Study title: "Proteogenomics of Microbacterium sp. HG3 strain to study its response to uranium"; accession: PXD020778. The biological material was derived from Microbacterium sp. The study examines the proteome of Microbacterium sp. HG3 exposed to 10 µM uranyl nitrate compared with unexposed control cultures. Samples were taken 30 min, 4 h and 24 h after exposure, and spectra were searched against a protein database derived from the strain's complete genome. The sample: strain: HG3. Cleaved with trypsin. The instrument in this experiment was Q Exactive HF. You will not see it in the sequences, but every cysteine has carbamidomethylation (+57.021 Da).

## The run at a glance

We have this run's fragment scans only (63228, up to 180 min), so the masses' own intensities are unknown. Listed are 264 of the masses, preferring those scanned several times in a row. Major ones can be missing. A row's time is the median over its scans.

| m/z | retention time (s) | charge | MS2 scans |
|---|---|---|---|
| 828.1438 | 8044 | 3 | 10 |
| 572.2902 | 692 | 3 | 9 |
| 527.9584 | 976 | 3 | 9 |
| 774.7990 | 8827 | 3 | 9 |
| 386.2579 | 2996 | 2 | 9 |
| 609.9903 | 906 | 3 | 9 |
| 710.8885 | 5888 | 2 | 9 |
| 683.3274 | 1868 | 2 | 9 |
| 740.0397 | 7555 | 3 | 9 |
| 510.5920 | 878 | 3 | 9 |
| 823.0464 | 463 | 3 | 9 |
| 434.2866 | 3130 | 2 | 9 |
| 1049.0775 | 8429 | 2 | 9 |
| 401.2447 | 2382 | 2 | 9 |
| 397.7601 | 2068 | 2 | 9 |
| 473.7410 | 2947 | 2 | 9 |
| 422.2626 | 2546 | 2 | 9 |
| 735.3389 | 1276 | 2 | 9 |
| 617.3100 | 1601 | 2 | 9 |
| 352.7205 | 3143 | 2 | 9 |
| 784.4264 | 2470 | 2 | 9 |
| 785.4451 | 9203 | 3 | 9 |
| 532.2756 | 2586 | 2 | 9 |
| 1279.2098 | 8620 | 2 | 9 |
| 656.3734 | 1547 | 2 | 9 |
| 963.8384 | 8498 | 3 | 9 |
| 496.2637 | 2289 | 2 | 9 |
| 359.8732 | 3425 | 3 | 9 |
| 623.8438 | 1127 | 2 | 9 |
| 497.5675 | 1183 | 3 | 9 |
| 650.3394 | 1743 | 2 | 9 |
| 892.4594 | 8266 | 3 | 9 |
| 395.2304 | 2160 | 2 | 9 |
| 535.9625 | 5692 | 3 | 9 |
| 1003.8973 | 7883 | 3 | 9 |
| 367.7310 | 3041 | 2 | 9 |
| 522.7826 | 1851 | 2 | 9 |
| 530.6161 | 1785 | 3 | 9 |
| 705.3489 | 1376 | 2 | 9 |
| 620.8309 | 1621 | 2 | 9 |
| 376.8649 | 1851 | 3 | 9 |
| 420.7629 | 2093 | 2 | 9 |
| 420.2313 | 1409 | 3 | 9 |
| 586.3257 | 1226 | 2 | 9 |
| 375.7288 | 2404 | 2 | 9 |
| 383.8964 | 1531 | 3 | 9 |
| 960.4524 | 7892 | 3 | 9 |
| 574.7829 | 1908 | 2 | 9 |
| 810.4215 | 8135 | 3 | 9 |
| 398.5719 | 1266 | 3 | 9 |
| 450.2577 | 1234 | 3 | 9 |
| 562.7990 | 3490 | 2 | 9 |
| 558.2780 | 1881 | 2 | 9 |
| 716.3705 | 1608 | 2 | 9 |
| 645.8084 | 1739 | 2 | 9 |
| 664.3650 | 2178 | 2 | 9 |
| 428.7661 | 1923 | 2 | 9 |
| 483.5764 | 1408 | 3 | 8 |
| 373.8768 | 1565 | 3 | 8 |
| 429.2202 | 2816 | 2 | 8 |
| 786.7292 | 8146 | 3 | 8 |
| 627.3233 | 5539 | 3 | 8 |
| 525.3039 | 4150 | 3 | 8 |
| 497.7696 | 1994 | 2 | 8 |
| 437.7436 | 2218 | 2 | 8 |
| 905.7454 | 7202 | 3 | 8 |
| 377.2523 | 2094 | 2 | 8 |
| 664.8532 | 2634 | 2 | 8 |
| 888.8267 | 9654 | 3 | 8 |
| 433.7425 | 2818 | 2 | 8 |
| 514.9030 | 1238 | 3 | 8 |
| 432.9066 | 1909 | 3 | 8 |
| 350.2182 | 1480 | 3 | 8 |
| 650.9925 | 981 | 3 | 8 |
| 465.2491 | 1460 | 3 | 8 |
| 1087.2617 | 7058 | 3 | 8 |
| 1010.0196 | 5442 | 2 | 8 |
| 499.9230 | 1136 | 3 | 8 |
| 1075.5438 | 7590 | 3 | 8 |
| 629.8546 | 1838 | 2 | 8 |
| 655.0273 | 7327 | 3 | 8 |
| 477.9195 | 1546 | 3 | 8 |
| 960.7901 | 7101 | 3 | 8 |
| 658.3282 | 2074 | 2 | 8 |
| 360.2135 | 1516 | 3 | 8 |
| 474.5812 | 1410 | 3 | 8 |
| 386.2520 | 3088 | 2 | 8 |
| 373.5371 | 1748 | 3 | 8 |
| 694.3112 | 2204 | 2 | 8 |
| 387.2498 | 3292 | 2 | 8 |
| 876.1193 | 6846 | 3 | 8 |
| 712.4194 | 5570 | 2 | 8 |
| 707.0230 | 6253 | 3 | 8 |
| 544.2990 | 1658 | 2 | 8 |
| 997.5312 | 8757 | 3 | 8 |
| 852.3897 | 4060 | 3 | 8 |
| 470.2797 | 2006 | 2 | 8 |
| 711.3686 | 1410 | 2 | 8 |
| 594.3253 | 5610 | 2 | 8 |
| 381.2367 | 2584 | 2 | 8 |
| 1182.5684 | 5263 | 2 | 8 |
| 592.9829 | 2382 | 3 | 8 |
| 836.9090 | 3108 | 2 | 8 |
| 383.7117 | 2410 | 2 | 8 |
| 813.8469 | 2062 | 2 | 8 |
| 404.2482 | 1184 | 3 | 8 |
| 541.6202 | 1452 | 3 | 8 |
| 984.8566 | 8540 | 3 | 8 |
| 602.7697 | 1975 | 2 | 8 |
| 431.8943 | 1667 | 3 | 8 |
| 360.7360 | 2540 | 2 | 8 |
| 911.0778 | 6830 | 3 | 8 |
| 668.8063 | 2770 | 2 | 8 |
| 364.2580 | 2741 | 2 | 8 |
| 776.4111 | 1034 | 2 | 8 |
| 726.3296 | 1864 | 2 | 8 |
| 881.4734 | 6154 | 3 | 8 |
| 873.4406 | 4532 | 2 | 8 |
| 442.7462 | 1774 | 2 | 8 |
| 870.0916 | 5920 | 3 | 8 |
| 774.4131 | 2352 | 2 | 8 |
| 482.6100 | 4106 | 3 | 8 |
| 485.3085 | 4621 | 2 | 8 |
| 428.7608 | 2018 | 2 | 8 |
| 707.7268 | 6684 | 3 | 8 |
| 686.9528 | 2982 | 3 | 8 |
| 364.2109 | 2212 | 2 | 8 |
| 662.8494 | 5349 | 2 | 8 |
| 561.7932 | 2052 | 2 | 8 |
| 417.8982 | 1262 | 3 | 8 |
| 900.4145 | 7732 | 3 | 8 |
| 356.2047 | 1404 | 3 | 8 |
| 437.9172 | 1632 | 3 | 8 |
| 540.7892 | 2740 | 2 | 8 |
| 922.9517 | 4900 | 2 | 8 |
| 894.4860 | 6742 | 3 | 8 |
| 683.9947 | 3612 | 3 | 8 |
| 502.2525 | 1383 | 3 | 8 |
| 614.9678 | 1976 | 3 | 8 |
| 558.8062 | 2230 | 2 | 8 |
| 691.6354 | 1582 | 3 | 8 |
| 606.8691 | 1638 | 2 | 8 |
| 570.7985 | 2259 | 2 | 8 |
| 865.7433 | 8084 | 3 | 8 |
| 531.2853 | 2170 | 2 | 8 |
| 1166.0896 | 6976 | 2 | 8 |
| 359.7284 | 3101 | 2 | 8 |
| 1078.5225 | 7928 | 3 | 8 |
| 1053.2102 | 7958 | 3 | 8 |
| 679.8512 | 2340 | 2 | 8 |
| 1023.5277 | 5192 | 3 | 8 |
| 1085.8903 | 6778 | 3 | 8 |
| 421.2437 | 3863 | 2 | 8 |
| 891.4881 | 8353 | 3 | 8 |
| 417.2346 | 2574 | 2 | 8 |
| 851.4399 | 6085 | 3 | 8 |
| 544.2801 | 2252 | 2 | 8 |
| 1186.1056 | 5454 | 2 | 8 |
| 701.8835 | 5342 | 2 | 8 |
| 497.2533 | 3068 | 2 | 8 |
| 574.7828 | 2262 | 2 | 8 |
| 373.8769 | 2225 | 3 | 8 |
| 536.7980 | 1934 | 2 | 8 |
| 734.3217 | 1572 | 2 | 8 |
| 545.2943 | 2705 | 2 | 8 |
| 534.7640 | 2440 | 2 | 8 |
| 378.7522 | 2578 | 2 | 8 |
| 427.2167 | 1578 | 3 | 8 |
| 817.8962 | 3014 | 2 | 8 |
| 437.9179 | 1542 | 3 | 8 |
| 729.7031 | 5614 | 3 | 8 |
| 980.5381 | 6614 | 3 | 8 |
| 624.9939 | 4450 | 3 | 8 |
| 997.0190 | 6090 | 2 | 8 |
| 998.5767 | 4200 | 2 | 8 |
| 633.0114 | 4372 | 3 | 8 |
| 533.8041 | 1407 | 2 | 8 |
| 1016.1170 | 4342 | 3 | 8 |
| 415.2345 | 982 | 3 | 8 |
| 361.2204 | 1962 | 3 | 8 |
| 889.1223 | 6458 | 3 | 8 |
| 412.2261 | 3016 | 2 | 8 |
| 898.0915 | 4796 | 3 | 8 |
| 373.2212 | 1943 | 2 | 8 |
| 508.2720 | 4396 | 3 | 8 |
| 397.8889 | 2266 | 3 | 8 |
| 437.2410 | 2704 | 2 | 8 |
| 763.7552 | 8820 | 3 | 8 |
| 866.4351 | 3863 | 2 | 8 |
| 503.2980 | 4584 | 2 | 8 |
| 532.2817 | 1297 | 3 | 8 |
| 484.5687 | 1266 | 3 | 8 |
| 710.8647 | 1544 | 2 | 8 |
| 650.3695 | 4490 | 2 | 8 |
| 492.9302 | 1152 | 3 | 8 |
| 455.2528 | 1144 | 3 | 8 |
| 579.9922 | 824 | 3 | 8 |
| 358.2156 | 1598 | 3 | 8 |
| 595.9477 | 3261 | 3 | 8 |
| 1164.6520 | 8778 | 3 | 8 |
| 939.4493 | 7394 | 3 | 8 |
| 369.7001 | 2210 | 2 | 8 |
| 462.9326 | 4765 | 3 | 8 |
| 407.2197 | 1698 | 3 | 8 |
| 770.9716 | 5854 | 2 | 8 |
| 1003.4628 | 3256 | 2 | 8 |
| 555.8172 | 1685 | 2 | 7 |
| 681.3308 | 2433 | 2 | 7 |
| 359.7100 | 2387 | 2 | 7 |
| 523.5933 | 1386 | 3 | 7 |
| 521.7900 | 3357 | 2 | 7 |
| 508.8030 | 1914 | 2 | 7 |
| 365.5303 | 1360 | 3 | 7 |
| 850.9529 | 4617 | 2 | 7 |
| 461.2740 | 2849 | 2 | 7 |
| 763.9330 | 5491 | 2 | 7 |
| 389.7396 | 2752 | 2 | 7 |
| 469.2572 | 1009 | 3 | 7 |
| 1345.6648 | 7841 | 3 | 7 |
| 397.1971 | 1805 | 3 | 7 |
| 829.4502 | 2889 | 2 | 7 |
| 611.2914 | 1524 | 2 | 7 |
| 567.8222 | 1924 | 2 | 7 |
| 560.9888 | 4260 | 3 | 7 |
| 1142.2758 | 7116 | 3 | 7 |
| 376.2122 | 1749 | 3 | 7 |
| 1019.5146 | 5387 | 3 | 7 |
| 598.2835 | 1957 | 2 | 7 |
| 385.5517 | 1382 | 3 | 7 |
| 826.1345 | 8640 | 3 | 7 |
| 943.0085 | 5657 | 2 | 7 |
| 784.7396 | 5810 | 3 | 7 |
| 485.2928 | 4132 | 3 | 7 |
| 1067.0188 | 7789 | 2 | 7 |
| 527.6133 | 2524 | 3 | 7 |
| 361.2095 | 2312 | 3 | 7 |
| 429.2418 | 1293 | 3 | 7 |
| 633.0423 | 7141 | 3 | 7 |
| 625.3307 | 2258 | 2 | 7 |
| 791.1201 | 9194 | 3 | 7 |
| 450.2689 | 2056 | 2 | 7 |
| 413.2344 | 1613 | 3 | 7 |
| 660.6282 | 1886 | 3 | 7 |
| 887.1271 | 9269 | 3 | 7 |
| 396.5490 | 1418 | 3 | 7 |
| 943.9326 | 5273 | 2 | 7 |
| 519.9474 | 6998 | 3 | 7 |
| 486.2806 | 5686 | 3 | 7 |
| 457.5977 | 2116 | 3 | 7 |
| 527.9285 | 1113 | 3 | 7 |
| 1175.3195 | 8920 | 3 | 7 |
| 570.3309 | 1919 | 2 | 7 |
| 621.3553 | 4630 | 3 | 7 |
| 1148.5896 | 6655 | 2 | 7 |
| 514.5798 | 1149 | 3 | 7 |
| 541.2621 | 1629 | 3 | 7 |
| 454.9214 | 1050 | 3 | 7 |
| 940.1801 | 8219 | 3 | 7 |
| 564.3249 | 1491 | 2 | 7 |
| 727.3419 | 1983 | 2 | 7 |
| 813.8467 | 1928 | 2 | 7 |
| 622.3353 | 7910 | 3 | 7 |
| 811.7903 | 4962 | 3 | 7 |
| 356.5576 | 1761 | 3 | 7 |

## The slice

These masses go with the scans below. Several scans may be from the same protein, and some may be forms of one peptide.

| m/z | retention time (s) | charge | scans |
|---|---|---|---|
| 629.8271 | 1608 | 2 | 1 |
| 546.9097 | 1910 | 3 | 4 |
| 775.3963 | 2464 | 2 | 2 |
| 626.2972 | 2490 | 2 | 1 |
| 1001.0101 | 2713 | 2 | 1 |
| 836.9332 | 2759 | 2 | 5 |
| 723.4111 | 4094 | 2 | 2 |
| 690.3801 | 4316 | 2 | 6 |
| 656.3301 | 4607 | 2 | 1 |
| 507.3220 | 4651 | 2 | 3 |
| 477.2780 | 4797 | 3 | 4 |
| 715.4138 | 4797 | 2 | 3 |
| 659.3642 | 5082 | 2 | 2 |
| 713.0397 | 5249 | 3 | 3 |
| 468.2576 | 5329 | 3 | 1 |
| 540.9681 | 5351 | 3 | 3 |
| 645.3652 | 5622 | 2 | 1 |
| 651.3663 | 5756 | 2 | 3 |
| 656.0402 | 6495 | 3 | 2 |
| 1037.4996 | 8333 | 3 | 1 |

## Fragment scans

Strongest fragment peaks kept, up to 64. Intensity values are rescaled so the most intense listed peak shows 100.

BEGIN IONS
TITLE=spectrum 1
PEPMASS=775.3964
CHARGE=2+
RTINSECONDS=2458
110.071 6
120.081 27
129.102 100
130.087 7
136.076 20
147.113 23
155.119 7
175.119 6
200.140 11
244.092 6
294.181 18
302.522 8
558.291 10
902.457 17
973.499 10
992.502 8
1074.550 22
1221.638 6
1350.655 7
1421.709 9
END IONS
Shortlist:
- KAEFTASGTVYTFK (secure, 99%)
Protein: DNA topoisomerase 1 (topA_1, A0A4Y4B4J7, Microbacterium maritypicum)
Identified fragments: 147.11 y(1), 294.18 y(2), 558.29 y(4), 902.46 y(8), 973.50 y(9), 1074.55 y(10), 1350.66 y(12), 1421.71 y(13), 200.14 b(2), 992.50 b(10), 129.10 y(1)-H2O, 130.09 y(1)-NH3, 120.08 imm. F, 136.08 imm. Y

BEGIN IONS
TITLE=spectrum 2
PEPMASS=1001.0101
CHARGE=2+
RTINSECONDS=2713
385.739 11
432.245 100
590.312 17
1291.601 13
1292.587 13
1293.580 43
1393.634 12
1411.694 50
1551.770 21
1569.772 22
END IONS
Shortlist:
- GDRIHAIESFGIDGTPSTK (uncertain, 60%)
Protein: Large ribosomal subunit protein uL4 (rplD, A0A4Y4B138, Microbacterium maritypicum), if the peptide is right
Identified fragments: 432.25 y(4), 590.31 y(6), 1411.69 b(13), 1569.77 b(15), 1551.77 b(15)-H2O

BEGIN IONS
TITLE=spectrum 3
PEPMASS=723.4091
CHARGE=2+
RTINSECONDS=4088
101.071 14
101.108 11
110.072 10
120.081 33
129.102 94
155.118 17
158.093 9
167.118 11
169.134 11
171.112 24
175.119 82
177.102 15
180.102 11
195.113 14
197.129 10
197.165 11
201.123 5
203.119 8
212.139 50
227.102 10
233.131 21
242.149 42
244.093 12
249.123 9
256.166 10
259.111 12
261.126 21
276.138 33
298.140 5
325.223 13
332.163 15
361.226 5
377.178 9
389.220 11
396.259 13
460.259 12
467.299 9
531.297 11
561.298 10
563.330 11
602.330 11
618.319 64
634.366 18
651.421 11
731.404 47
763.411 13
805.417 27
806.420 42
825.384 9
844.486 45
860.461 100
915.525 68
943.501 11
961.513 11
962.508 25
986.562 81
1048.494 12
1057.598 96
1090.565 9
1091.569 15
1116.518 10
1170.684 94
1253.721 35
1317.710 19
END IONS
Shortlist:
- KM(+15.99)IAAALLGALSDR (secure, 99%)
Protein: Large ribosomal subunit protein uL4 (rplD, A0A4Y4B138, Microbacterium maritypicum)
Identified fragments: 175.12 y(1), 377.18 y(3), 561.30 y(5), 618.32 y(6), 731.40 y(7), 844.49 y(8), 915.53 y(9), 986.56 y(10), 1057.60 y(11), 1170.68 y(12), 1317.71 y(13), 276.14 b(2), 389.22 b(3), 460.26 b(4), 531.30 b(5), 602.33 b(6), 158.09 y(1)-NH3, 1253.72 y(13)-CH4SO, 212.14 b(2)-CH4SO, 259.11 b(2)-NH3, 325.22 b(3)-CH4SO, 396.26 b(4)-CH4SO, 467.30 b(5)-CH4SO, 651.42 b(7)-CH4SO, 101.11 a(1), 361.23 a(3), 171.11 LG internal, 201.12 LS internal, 233.13 M(+15.99)I-CO internal, 242.15 LGA internal, 256.17 IAA internal, 261.13 M(+15.99)I internal, 332.16 M(+15.99)IA internal

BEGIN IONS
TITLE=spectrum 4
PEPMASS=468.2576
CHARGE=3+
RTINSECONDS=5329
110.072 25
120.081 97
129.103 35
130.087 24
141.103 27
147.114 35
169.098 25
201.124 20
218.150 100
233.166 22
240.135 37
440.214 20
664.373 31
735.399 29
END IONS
Shortlist:
- AGSIELPAALFDAK (probable, 90%)
Protein: Large ribosomal subunit protein uL4 (rplD, A0A4Y4B138, Microbacterium maritypicum)
Identified fragments: 147.11 y(1), 218.15 y(2), 664.37 y(6), 735.40 y(7), 129.10 y(1)-H2O, 130.09 y(1)-NH3, 201.12 y(2)-NH3, 440.21 b(5)-H2O, 141.10 PA-CO internal, 169.10 PA internal, 240.14 PAA internal, 120.08 imm. F

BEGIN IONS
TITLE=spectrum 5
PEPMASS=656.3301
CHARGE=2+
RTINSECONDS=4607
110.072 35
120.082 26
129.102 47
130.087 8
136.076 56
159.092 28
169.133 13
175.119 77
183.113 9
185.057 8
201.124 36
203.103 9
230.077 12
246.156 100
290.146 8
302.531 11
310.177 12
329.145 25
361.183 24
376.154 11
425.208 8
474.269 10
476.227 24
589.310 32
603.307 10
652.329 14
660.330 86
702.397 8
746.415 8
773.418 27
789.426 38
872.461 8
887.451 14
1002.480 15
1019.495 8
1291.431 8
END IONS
Shortlist:
- (-17.03)-QVVDNLGEIDAR (secure, 99%)
Protein: DNA topoisomerase 1 (topA_1, A0A4Y4B4J7, Microbacterium maritypicum)
Identified fragments: 175.12 y(1), 246.16 y(2), 361.18 y(3), 474.27 y(4), 603.31 y(5), 660.33 y(6), 773.42 y(7), 887.45 y(8), 1002.48 y(9), 310.18 b(3), 425.21 b(4), 652.33 b(6), 183.11 a(2), 230.08 DN internal, 329.15 VDN internal
Likely co-fragmented peptide: DLM(+15.99)M(+15.99)SILWDR [z=2] - 290.15 y(2), 376.15 b(3), 476.23 y(3), 589.31 y(4), 702.40 y(5), 789.43 y(6)

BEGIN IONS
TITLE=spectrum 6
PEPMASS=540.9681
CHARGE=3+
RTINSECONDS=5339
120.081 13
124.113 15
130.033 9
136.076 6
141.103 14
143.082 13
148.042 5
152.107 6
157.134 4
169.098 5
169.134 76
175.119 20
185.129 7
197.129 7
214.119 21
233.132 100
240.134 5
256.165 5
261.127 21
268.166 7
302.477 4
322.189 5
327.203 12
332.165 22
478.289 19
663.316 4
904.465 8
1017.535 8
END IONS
Shortlist:
- M(+15.99)IAAALLGALSDRFR (probable, 90%)
Protein: Large ribosomal subunit protein uL4 (rplD, A0A4Y4B138, Microbacterium maritypicum)
Identified fragments: 175.12 y(1), 322.19 y(2), 478.29 y(3), 261.13 b(2), 332.17 b(3), 663.32 y(5)-NH3, 904.47 y(8)-NH3, 197.13 b(2)-CH4SO, 268.17 b(3)-CH4SO, 233.13 a(2), 143.08 AA internal, 157.13 IA-CO internal, 185.13 IA internal, 214.12 AAA internal, 256.17 IAA internal, 327.20 IAAA internal, 120.08 imm. F

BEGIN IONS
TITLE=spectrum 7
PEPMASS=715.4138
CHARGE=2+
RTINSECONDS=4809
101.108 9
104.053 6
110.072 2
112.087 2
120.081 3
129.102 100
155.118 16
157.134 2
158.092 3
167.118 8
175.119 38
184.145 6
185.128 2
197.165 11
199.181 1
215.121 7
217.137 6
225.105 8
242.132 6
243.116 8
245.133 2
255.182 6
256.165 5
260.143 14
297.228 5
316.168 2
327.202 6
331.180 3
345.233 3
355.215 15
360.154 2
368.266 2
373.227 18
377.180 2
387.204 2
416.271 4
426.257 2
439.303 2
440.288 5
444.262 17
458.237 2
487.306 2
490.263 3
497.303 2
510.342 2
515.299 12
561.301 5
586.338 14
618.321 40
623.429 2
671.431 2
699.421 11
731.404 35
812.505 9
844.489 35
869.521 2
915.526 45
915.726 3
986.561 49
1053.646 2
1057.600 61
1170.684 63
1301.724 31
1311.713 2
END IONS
Against scan 3, this peptide measures about 15.99 Da lighter. Recurring here: scan 3's y(5), y(6), y(7), y(8), y(9), y(10), y(11) and y(12). Shifted by that mass: that scan's b(2) to 260.14, b(3) to 373.23, b(4) to 444.26, b(5) to 515.30, b(6) to 586.34.
Shortlist:
- KMIAAALLGALSDR (secure, 99%)
Protein: Large ribosomal subunit protein uL4 (rplD, A0A4Y4B138, Microbacterium maritypicum)
Identified fragments: 175.12 y(1), 377.18 y(3), 490.26 y(4), 561.30 y(5), 618.32 y(6), 731.40 y(7), 844.49 y(8), 915.53 y(9), 986.56 y(10), 1057.60 y(11), 1170.68 y(12), 1301.72 y(13), 260.14 b(2), 373.23 b(3), 444.26 b(4), 515.30 b(5), 586.34 b(6), 699.42 b(7), 812.51 b(8), 869.52 b(9), 1053.65 b(11), 158.09 y(1)-NH3, 360.15 y(3)-NH3, 242.13 b(2)-H2O, 243.12 b(2)-NH3, 355.22 b(3)-H2O, 426.26 b(4)-H2O, 101.11 a(1), 345.23 a(3), 416.27 a(4), 487.31 a(5), 671.43 a(7), 157.13 IA-CO internal, 185.13 IA internal, 217.14 MI-CO internal, 245.13 MI internal, 256.17 IAA internal, 316.17 MIA internal, 327.20 IAAA internal, 387.20 MIAA internal, 104.05 imm. M, 112.09 imm. R-NH3

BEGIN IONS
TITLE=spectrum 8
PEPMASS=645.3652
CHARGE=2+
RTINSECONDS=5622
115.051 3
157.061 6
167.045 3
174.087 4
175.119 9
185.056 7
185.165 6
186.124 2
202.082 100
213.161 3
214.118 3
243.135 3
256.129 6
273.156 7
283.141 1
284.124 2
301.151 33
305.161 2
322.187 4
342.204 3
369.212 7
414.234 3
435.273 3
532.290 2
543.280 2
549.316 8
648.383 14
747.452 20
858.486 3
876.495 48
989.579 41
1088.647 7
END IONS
Shortlist:
- SNVIEVVNLFR (secure, 98%)
Protein: Acetolactate synthase small subunit (ilvN, A0ACD4B1K7, Microbacterium maritypicum)
Identified fragments: 175.12 y(1), 322.19 y(2), 435.27 y(3), 549.32 y(4), 648.38 y(5), 747.45 y(6), 876.50 y(7), 989.58 y(8), 1088.65 y(9), 202.08 b(2), 301.15 b(3), 414.23 b(4), 543.28 b(5), 305.16 y(2)-NH3, 532.29 y(4)-NH3, 858.49 y(7)-H2O, 185.06 b(2)-NH3, 283.14 b(3)-H2O, 284.12 b(3)-NH3, 174.09 a(2), 273.16 a(3), 185.17 VI-CO internal, 186.12 NV-CO internal, 213.16 VI internal, 214.12 NV internal, 243.14 IE internal, 342.20 VIE internal

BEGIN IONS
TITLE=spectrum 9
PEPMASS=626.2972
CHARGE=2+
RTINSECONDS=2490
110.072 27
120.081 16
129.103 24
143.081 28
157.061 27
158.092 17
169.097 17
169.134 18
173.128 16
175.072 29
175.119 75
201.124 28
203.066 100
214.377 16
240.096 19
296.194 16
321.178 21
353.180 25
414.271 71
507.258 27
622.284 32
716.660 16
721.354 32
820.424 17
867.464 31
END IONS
Shortlist:
- SDAGTVVDWSSK (secure, 99%)
Identified fragments: 321.18 y(3), 507.26 y(4), 622.28 y(5), 721.35 y(6), 820.42 y(7), 203.07 b(2), 129.10 y(1)-H2O, 175.07 a(2)

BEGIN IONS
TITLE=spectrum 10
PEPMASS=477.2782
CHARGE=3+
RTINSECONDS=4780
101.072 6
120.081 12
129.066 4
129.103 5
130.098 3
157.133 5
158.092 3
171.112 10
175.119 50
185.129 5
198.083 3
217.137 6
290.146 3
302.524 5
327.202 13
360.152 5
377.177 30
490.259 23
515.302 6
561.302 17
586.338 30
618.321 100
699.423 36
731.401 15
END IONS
Same neutral mass as scan 7, in a different charge state and at about the same time. Recurring here: that scan's b(6), b(7), y(1), y(3), y(4), y(5), y(6) and y(7).
Shortlist:
- KMIAAALLGALSDR (secure, 99%)
Protein: Large ribosomal subunit protein uL4 (rplD, A0A4Y4B138, Microbacterium maritypicum)
Identified fragments: 175.12 y(1), 290.15 y(2), 377.18 y(3), 490.26 y(4), 561.30 y(5), 618.32 y(6), 731.40 y(7), 515.30 b(5), 586.34 b(6), 699.42 b(7), 158.09 y(1)-NH3, 360.15 y(3)-NH3, 101.07 GA-CO internal, 129.07 GA internal, 157.13 IA-CO internal, 171.11 LG internal, 185.13 IA internal, 327.20 IAAA internal

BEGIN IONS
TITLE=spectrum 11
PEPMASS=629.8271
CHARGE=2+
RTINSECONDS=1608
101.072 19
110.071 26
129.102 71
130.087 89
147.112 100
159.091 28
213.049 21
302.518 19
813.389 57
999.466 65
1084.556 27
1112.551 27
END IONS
Shortlist:
- GEQNRVEWLK (probable, 90%)
Protein: DNA topoisomerase 1 (topA_1, A0A4Y4B4J7, Microbacterium maritypicum)
Identified fragments: 147.11 y(1), 813.39 b(7), 999.47 b(8), 1112.55 b(9), 129.10 y(1)-H2O, 130.09 y(1)-NH3, 1084.56 a(9), 101.07 imm. Q, 159.09 imm. W

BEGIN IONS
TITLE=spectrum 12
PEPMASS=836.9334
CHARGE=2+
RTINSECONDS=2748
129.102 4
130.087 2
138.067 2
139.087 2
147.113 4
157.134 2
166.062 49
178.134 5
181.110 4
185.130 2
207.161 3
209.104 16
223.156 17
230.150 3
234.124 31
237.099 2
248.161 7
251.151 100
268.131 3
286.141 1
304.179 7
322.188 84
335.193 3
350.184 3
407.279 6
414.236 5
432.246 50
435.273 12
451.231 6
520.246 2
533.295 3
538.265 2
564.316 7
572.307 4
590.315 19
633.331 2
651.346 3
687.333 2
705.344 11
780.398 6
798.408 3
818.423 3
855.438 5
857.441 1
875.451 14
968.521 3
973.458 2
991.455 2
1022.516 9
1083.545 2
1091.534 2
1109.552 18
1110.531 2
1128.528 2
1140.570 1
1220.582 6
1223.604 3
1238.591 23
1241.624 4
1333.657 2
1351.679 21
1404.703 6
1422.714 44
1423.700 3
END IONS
Shortlist:
- IHAIESFGIDGTPSTK (secure, 99%)
Protein: Large ribosomal subunit protein uL4 (rplD, A0A4Y4B138, Microbacterium maritypicum)
Identified fragments: 147.11 y(1), 248.16 y(2), 335.19 y(3), 432.25 y(4), 533.30 y(5), 590.32 y(6), 705.34 y(7), 818.42 y(8), 875.45 y(9), 1022.52 y(10), 1109.55 y(11), 1238.59 y(12), 1351.68 y(13), 1422.71 y(14), 780.40 y(15)++, 251.15 b(2), 322.19 b(3), 435.27 b(4), 564.32 b(5), 651.35 b(6), 798.41 b(7), 855.44 b(8), 968.52 b(9), 1083.55 b(10), 1140.57 b(11), 1241.62 b(12), 129.10 y(1)-H2O, 130.09 y(1)-NH3, 230.15 y(2)-H2O, 414.24 y(4)-H2O, 572.31 y(6)-H2O, 687.33 y(7)-H2O, 857.44 y(9)-H2O, 1091.53 y(11)-H2O, 1220.58 y(12)-H2O, 1333.66 y(13)-H2O, 1404.70 y(14)-H2O, 304.18 b(3)-H2O, 633.33 b(6)-H2O, 1223.60 b(12)-H2O, 223.16 a(2), 407.28 a(4), 157.13 AI-CO internal, 181.11 HA-CO internal, 185.13 AI internal, 209.10 HA internal, 286.14 GID internal, 451.23 HAIE internal

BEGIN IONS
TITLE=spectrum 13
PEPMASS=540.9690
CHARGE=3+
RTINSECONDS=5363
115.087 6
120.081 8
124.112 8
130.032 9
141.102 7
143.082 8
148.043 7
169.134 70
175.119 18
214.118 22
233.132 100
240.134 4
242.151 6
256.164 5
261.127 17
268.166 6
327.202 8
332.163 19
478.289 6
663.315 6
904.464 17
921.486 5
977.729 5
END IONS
Same precursor as scan 6 and at about the same time. The peaks in common include scan 6's b(2), b(3), y(1) and y(3).
Shortlist:
- M(+15.99)IAAALLGALSDRFR (probable, 90%)
Protein: Large ribosomal subunit protein uL4 (rplD, A0A4Y4B138, Microbacterium maritypicum)
Identified fragments: 175.12 y(1), 478.29 y(3), 921.49 y(8), 261.13 b(2), 332.16 b(3), 663.32 y(5)-NH3, 904.46 y(8)-NH3, 268.17 b(3)-CH4SO, 233.13 a(2), 115.09 AA-CO internal, 143.08 AA internal, 214.12 AAA internal, 242.15 LGA internal, 256.16 IAA internal, 327.20 IAAA internal, 120.08 imm. F

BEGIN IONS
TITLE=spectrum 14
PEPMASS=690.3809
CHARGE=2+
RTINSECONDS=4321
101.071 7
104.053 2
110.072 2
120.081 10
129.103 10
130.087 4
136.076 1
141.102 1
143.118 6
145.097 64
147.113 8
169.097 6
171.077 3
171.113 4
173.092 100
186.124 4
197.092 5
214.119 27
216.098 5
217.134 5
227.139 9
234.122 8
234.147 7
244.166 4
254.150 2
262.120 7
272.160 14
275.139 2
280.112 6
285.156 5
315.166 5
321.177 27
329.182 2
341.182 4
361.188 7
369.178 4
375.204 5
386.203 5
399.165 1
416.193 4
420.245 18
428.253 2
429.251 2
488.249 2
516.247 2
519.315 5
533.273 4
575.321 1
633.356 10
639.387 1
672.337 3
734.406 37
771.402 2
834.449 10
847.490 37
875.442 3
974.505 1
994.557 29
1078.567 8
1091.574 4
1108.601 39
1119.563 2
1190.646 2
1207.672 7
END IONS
Shortlist:
- TAVNFLTNVVSSK (secure, 99%)
Protein: Large ribosomal subunit protein uL4 (rplD, A0A4Y4B138, Microbacterium maritypicum)
Identified fragments: 147.11 y(1), 234.15 y(2), 321.18 y(3), 420.25 y(4), 519.32 y(5), 633.36 y(6), 734.41 y(7), 847.49 y(8), 994.56 y(9), 1108.60 y(10), 1207.67 y(11), 173.09 b(2), 272.16 b(3), 386.20 b(4), 533.27 b(5), 129.10 y(1)-H2O, 130.09 y(1)-NH3, 1091.57 y(10)-NH3, 1190.65 y(11)-NH3, 254.15 b(3)-H2O, 369.18 b(4)-NH3, 516.25 b(5)-NH3, 145.10 a(2), 244.17 a(3), 143.12 AV-CO internal, 171.11 AV internal, 186.12 VN-CO internal, 214.12 VN internal, 216.10 TN internal, 234.12 NF-CO internal, 262.12 NF internal, 285.16 AVN internal, 315.17 TNV internal, 329.18 LTN internal, 361.19 VNF internal, 375.20 NFL internal, 428.25 LTNV internal, 120.08 imm. F

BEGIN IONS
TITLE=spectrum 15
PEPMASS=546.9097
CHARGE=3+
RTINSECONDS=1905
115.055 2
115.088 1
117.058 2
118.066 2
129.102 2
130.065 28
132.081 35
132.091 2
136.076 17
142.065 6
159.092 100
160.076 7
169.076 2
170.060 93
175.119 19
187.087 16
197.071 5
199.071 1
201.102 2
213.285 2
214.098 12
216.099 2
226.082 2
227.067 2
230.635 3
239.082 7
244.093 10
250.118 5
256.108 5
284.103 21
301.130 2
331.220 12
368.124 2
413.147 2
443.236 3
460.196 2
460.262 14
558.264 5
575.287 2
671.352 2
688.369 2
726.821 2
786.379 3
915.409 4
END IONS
Shortlist:
- WNENYEDIDERR (secure, 99%)
Identified fragments: 175.12 y(1), 331.22 y(2), 460.26 y(3), 230.64 y(3)++, 575.29 y(4), 688.37 y(5), 726.82 y(11)++, 301.13 b(2), 443.24 y(3)-NH3, 558.26 y(4)-NH3, 671.35 y(5)-NH3, 786.38 y(6)-NH3, 915.41 y(7)-NH3, 284.10 b(2)-NH3, 413.15 b(3)-NH3, 216.10 NE-CO internal, 226.08 NE-H2O internal, 244.09 NE internal, 136.08 imm. Y, 159.09 imm. W

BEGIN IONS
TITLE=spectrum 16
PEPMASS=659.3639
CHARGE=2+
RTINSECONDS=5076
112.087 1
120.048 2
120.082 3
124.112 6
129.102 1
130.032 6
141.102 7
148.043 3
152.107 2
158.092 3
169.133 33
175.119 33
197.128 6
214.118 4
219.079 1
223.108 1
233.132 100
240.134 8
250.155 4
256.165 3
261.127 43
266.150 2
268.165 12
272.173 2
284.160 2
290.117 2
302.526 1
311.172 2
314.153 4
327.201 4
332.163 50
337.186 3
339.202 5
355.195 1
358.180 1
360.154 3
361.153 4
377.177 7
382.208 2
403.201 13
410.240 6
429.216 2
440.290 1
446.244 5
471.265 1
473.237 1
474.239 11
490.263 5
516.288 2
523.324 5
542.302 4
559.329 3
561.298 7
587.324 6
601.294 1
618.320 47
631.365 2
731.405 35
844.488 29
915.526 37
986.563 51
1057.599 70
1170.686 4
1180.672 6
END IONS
Relative to scan 3, this peptide measures about 128.09 Da lighter. Shared peaks include scan 3's y(5), y(6), y(7), y(8), y(9), y(10), y(11) and y(12). Moved by the same mass: that scan's b(3) to 261.13 (b(2) here), b(4) to 332.16 (b(3) here), b(5) to 403.20 (b(4) here), b(6) to 474.24 (b(5) here).
Shortlist:
- M(+15.99)IAAALLGALSDR (secure, 99%)
Protein: Large ribosomal subunit protein uL4 (rplD, A0A4Y4B138, Microbacterium maritypicum)
Identified fragments: 175.12 y(1), 377.18 y(3), 490.26 y(4), 561.30 y(5), 618.32 y(6), 731.41 y(7), 844.49 y(8), 915.53 y(9), 986.56 y(10), 1057.60 y(11), 1170.69 y(12), 261.13 b(2), 332.16 b(3), 403.20 b(4), 474.24 b(5), 587.32 b(6), 158.09 y(1)-NH3, 360.15 y(3)-NH3, 473.24 y(4)-NH3, 601.29 y(6)-NH3, 197.13 b(2)-CH4SO, 268.17 b(3)-CH4SO, 314.15 b(3)-H2O, 339.20 b(4)-CH4SO, 410.24 b(5)-CH4SO, 523.32 b(6)-CH4SO, 120.05 a(1), 233.13 a(2), 446.24 a(5), 559.33 a(6), 214.12 AAA internal, 256.17 IAA internal, 327.20 IAAA internal, 112.09 imm. R-NH3

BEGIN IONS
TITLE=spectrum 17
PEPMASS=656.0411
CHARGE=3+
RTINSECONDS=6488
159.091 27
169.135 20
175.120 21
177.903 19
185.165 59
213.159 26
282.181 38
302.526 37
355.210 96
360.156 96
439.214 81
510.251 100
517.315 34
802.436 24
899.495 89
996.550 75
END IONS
Shortlist:
- LVSLVPFDVPPGLDTGAIR (probable, 90%)
Protein: Universal stress protein (NMQ05_14305, A0ACD4B3Q7, Microbacterium maritypicum)
Identified fragments: 175.12 y(1), 517.32 y(5), 802.44 y(8), 899.50 y(9), 996.55 y(10), 213.16 b(2), 282.18 b(3)-H2O, 185.17 a(2), 360.16 PFD internal

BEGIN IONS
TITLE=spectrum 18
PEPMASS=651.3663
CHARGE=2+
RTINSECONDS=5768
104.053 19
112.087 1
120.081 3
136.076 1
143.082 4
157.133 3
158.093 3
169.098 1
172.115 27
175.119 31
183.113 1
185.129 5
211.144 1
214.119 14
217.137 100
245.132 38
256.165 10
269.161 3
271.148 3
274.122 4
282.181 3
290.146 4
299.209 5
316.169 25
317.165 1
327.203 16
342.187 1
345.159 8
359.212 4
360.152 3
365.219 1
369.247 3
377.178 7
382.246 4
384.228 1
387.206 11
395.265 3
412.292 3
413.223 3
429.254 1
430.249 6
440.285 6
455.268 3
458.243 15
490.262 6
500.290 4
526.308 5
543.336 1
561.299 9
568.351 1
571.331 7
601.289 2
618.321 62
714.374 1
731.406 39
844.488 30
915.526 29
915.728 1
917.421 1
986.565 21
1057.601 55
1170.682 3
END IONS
Compared with scan 16, this peptide measures about 16.00 Da lighter. Shared peaks include scan 16's y(5), y(6), y(7), y(8), y(9), y(10), y(11) and y(12). Moved by the same mass: scan 16's b(2) to 245.13, b(3) to 316.17, b(4) to 387.21, b(5) to 458.24, b(6) to 571.33.
Shortlist:
- MIAAALLGALSDR (secure, 99%)
Protein: Large ribosomal subunit protein uL4 (rplD, A0A4Y4B138, Microbacterium maritypicum)
Identified fragments: 175.12 y(1), 290.15 y(2), 377.18 y(3), 490.26 y(4), 561.30 y(5), 618.32 y(6), 731.41 y(7), 844.49 y(8), 915.53 y(9), 986.57 y(10), 1057.60 y(11), 1170.68 y(12), 245.13 b(2), 316.17 b(3), 387.21 b(4), 458.24 b(5), 571.33 b(6), 158.09 y(1)-NH3, 360.15 y(3)-NH3, 601.29 y(6)-NH3, 714.37 y(7)-NH3, 217.14 a(2), 359.21 a(4), 430.25 a(5), 543.34 a(6), 143.08 AA internal, 157.13 IA-CO internal, 185.13 IA internal, 214.12 AAA internal, 256.17 IAA internal, 327.20 IAAA internal, 369.25 AALL internal, 104.05 imm. M, 112.09 imm. R-NH3

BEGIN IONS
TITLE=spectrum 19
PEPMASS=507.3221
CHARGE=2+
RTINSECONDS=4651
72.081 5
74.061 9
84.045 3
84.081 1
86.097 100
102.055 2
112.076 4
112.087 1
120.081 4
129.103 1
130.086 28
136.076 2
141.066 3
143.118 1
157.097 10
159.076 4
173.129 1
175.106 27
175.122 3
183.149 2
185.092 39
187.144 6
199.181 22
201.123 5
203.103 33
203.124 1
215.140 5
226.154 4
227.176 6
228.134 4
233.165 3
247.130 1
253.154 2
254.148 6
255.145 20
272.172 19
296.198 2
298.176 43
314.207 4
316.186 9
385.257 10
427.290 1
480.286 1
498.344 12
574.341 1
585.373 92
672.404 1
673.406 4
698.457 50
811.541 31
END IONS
Shortlist:
- TTLISLIPR (secure, 99%)
Identified fragments: 272.17 y(2), 385.26 y(3), 498.34 y(4), 585.37 y(5), 698.46 y(6), 811.54 y(7), 203.10 b(2), 316.19 b(3), 255.15 y(2)-NH3, 185.09 b(2)-H2O, 298.18 b(3)-H2O, 74.06 a(1), 175.11 a(2), 173.13 IS-CO internal, 187.14 TL-CO internal, 199.18 LI-CO internal, 201.12 IS internal, 215.14 TL internal, 227.18 LI internal, 296.20 LIS-H2O internal, 314.21 LIS internal, 427.29 LISL internal, 86.10 imm. L/I, 112.09 imm. R-NH3

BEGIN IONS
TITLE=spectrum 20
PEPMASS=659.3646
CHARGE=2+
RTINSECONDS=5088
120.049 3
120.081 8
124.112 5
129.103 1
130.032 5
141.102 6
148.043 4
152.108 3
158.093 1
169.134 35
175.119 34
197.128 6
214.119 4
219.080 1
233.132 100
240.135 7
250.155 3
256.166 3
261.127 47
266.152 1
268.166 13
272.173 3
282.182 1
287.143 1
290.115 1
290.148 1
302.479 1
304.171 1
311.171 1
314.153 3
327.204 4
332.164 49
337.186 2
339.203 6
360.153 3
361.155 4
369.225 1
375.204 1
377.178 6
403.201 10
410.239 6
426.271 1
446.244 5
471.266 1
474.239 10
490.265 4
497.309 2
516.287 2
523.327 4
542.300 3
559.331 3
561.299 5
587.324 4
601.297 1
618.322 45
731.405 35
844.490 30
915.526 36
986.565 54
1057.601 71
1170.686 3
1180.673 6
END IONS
Same precursor as scan 16 and at about the same time. The peaks in common include that scan's y(5), y(6), y(7), y(8), y(9), y(10), y(11) and y(12).
Shortlist:
- M(+15.99)IAAALLGALSDR (secure, 99%)
Protein: Large ribosomal subunit protein uL4 (rplD, A0A4Y4B138, Microbacterium maritypicum)
Identified fragments: 175.12 y(1), 290.15 y(2), 377.18 y(3), 490.27 y(4), 561.30 y(5), 618.32 y(6), 731.41 y(7), 844.49 y(8), 915.53 y(9), 986.57 y(10), 1057.60 y(11), 1170.69 y(12), 261.13 b(2), 332.16 b(3), 403.20 b(4), 474.24 b(5), 587.32 b(6), 158.09 y(1)-NH3, 360.15 y(3)-NH3, 601.30 y(6)-NH3, 197.13 b(2)-CH4SO, 268.17 b(3)-CH4SO, 314.15 b(3)-H2O, 339.20 b(4)-CH4SO, 410.24 b(5)-CH4SO, 523.33 b(6)-CH4SO, 120.05 a(1), 233.13 a(2), 304.17 a(3), 375.20 a(4), 446.24 a(5), 559.33 a(6), 214.12 AAA internal, 256.17 IAA internal, 327.20 IAAA internal

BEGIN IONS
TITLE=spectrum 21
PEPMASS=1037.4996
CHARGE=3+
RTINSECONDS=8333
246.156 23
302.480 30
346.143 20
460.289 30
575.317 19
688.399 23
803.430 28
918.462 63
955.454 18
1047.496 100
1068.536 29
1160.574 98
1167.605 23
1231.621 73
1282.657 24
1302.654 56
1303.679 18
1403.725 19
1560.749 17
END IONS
Shortlist:
- LLEEHFADLVDYDFTAALEDDLDTIAR (secure, 99%)
Protein: DNA topoisomerase 1 (topA_1, A0A4Y4B4J7, Microbacterium maritypicum)
Identified fragments: 246.16 y(2), 460.29 y(4), 575.32 y(5), 688.40 y(6), 803.43 y(7), 918.46 y(8), 1047.50 y(9), 1160.57 y(10), 1231.62 y(11), 1302.65 y(12), 955.45 b(8), 1068.54 b(9), 1167.61 b(10)

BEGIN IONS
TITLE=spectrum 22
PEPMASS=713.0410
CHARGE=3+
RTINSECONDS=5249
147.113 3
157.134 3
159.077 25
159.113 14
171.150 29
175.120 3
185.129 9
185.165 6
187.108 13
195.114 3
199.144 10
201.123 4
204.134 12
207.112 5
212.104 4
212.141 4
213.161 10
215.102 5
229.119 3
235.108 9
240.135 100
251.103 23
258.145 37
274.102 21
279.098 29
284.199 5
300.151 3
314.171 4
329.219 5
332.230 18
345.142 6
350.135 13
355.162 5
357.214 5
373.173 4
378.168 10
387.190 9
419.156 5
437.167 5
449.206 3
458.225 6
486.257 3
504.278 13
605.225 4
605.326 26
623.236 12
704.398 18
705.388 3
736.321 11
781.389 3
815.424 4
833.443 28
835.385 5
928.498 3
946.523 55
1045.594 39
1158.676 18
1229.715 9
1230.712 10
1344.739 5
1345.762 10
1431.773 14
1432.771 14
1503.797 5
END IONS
Shortlist:
- ASVVDYASDALVIEVTGDKGK (secure, 99%)
Protein: Acetolactate synthase small subunit (ilvN, A0ACD4B1K7, Microbacterium maritypicum)
Identified fragments: 147.11 y(1), 204.13 y(2), 332.23 y(3), 504.28 y(5), 605.33 y(6), 704.40 y(7), 833.44 y(8), 946.52 y(9), 1045.59 y(10), 1158.68 y(11), 1229.72 y(12), 1344.74 y(13), 1431.77 y(14), 159.08 b(2), 258.15 b(3), 357.21 b(4), 187.11 y(2)-NH3, 815.42 y(8)-H2O, 240.14 b(3)-H2O, 329.22 a(4), 157.13 AL-CO internal, 171.15 VV-CO internal, 185.13 AL internal, 185.17 LV-CO internal, 199.14 VV internal, 201.12 VT internal, 207.11 YA-CO internal, 213.16 LV internal, 215.10 VD internal, 229.12 EV internal, 235.11 YA internal, 251.10 DY-CO internal, 274.10 ASD internal, 279.10 DY internal, 284.20 ALV internal, 314.17 VVD internal, 345.14 ASDA internal, 350.14 DYA internal, 373.17 VTGD internal, 378.17 VDY internal, 387.19 SDAL internal, 437.17 DYAS internal, 449.21 VDYA internal, 1230.71 y(12) isotope, 1432.77 y(14) isotope

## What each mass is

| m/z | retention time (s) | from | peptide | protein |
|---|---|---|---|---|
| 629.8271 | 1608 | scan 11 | GEQNRVEWLK | DNA topoisomerase 1 (A0A4Y4B4J7) |
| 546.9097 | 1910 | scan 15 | WNENYEDIDERR | - |
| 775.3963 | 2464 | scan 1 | KAEFTASGTVYTFK | DNA topoisomerase 1 (A0A4Y4B4J7) |
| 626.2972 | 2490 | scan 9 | SDAGTVVDWSSK | - |
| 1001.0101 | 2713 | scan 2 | GDRIHAIESFGIDGTPSTK (uncertain) | rplD, if the peptide is right |
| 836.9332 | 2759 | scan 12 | IHAIESFGIDGTPSTK | rplD |
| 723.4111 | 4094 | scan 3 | KM(+15.99)IAAALLGALSDR | rplD |
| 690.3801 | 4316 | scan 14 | TAVNFLTNVVSSK | rplD |
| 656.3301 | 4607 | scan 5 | (-17.03)-QVVDNLGEIDAR | DNA topoisomerase 1 (A0A4Y4B4J7) |
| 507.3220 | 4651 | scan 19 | TTLISLIPR | - |
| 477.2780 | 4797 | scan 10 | KMIAAALLGALSDR | rplD |
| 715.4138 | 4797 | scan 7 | KMIAAALLGALSDR | rplD |
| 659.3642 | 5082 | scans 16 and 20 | M(+15.99)IAAALLGALSDR | rplD |
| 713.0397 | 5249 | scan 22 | ASVVDYASDALVIEVTGDKGK | ilvN |
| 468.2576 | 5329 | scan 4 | AGSIELPAALFDAK | rplD |
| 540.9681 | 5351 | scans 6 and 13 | M(+15.99)IAAALLGALSDRFR | rplD |
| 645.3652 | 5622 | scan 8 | SNVIEVVNLFR | ilvN |
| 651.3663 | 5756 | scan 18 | MIAAALLGALSDR | rplD |
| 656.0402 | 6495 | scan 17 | LVSLVPFDVPPGLDTGAIR | Universal stress protein (A0ACD4B3Q7) |
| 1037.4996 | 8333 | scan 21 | LLEEHFADLVDYDFTAALEDDLDTIAR | DNA topoisomerase 1 (A0A4Y4B4J7) |

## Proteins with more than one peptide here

- Scans 1, 5, 11 and 21: 4 peptides of DNA topoisomerase 1 (topA_1, A0A4Y4B4J7, Microbacterium maritypicum). These scans cover residues 426-439, 543-579 and 593-604 of its 953 residues.
- Scans 3, 4, 6, 7, 10, 12, 13, 14, 16, 18 and 20: 6 peptides of Large ribosomal subunit protein uL4 (rplD, A0A4Y4B138, Microbacterium maritypicum). These scans cover residues 18-31, 108-123 and 127-155 of its 220 residues. Scan 2 may belong here too.
- Scans 8 and 22: 2 peptides of Acetolactate synthase small subunit (ilvN, A0ACD4B1K7, Microbacterium maritypicum). These scans cover residues 100-131 of its 169 residues.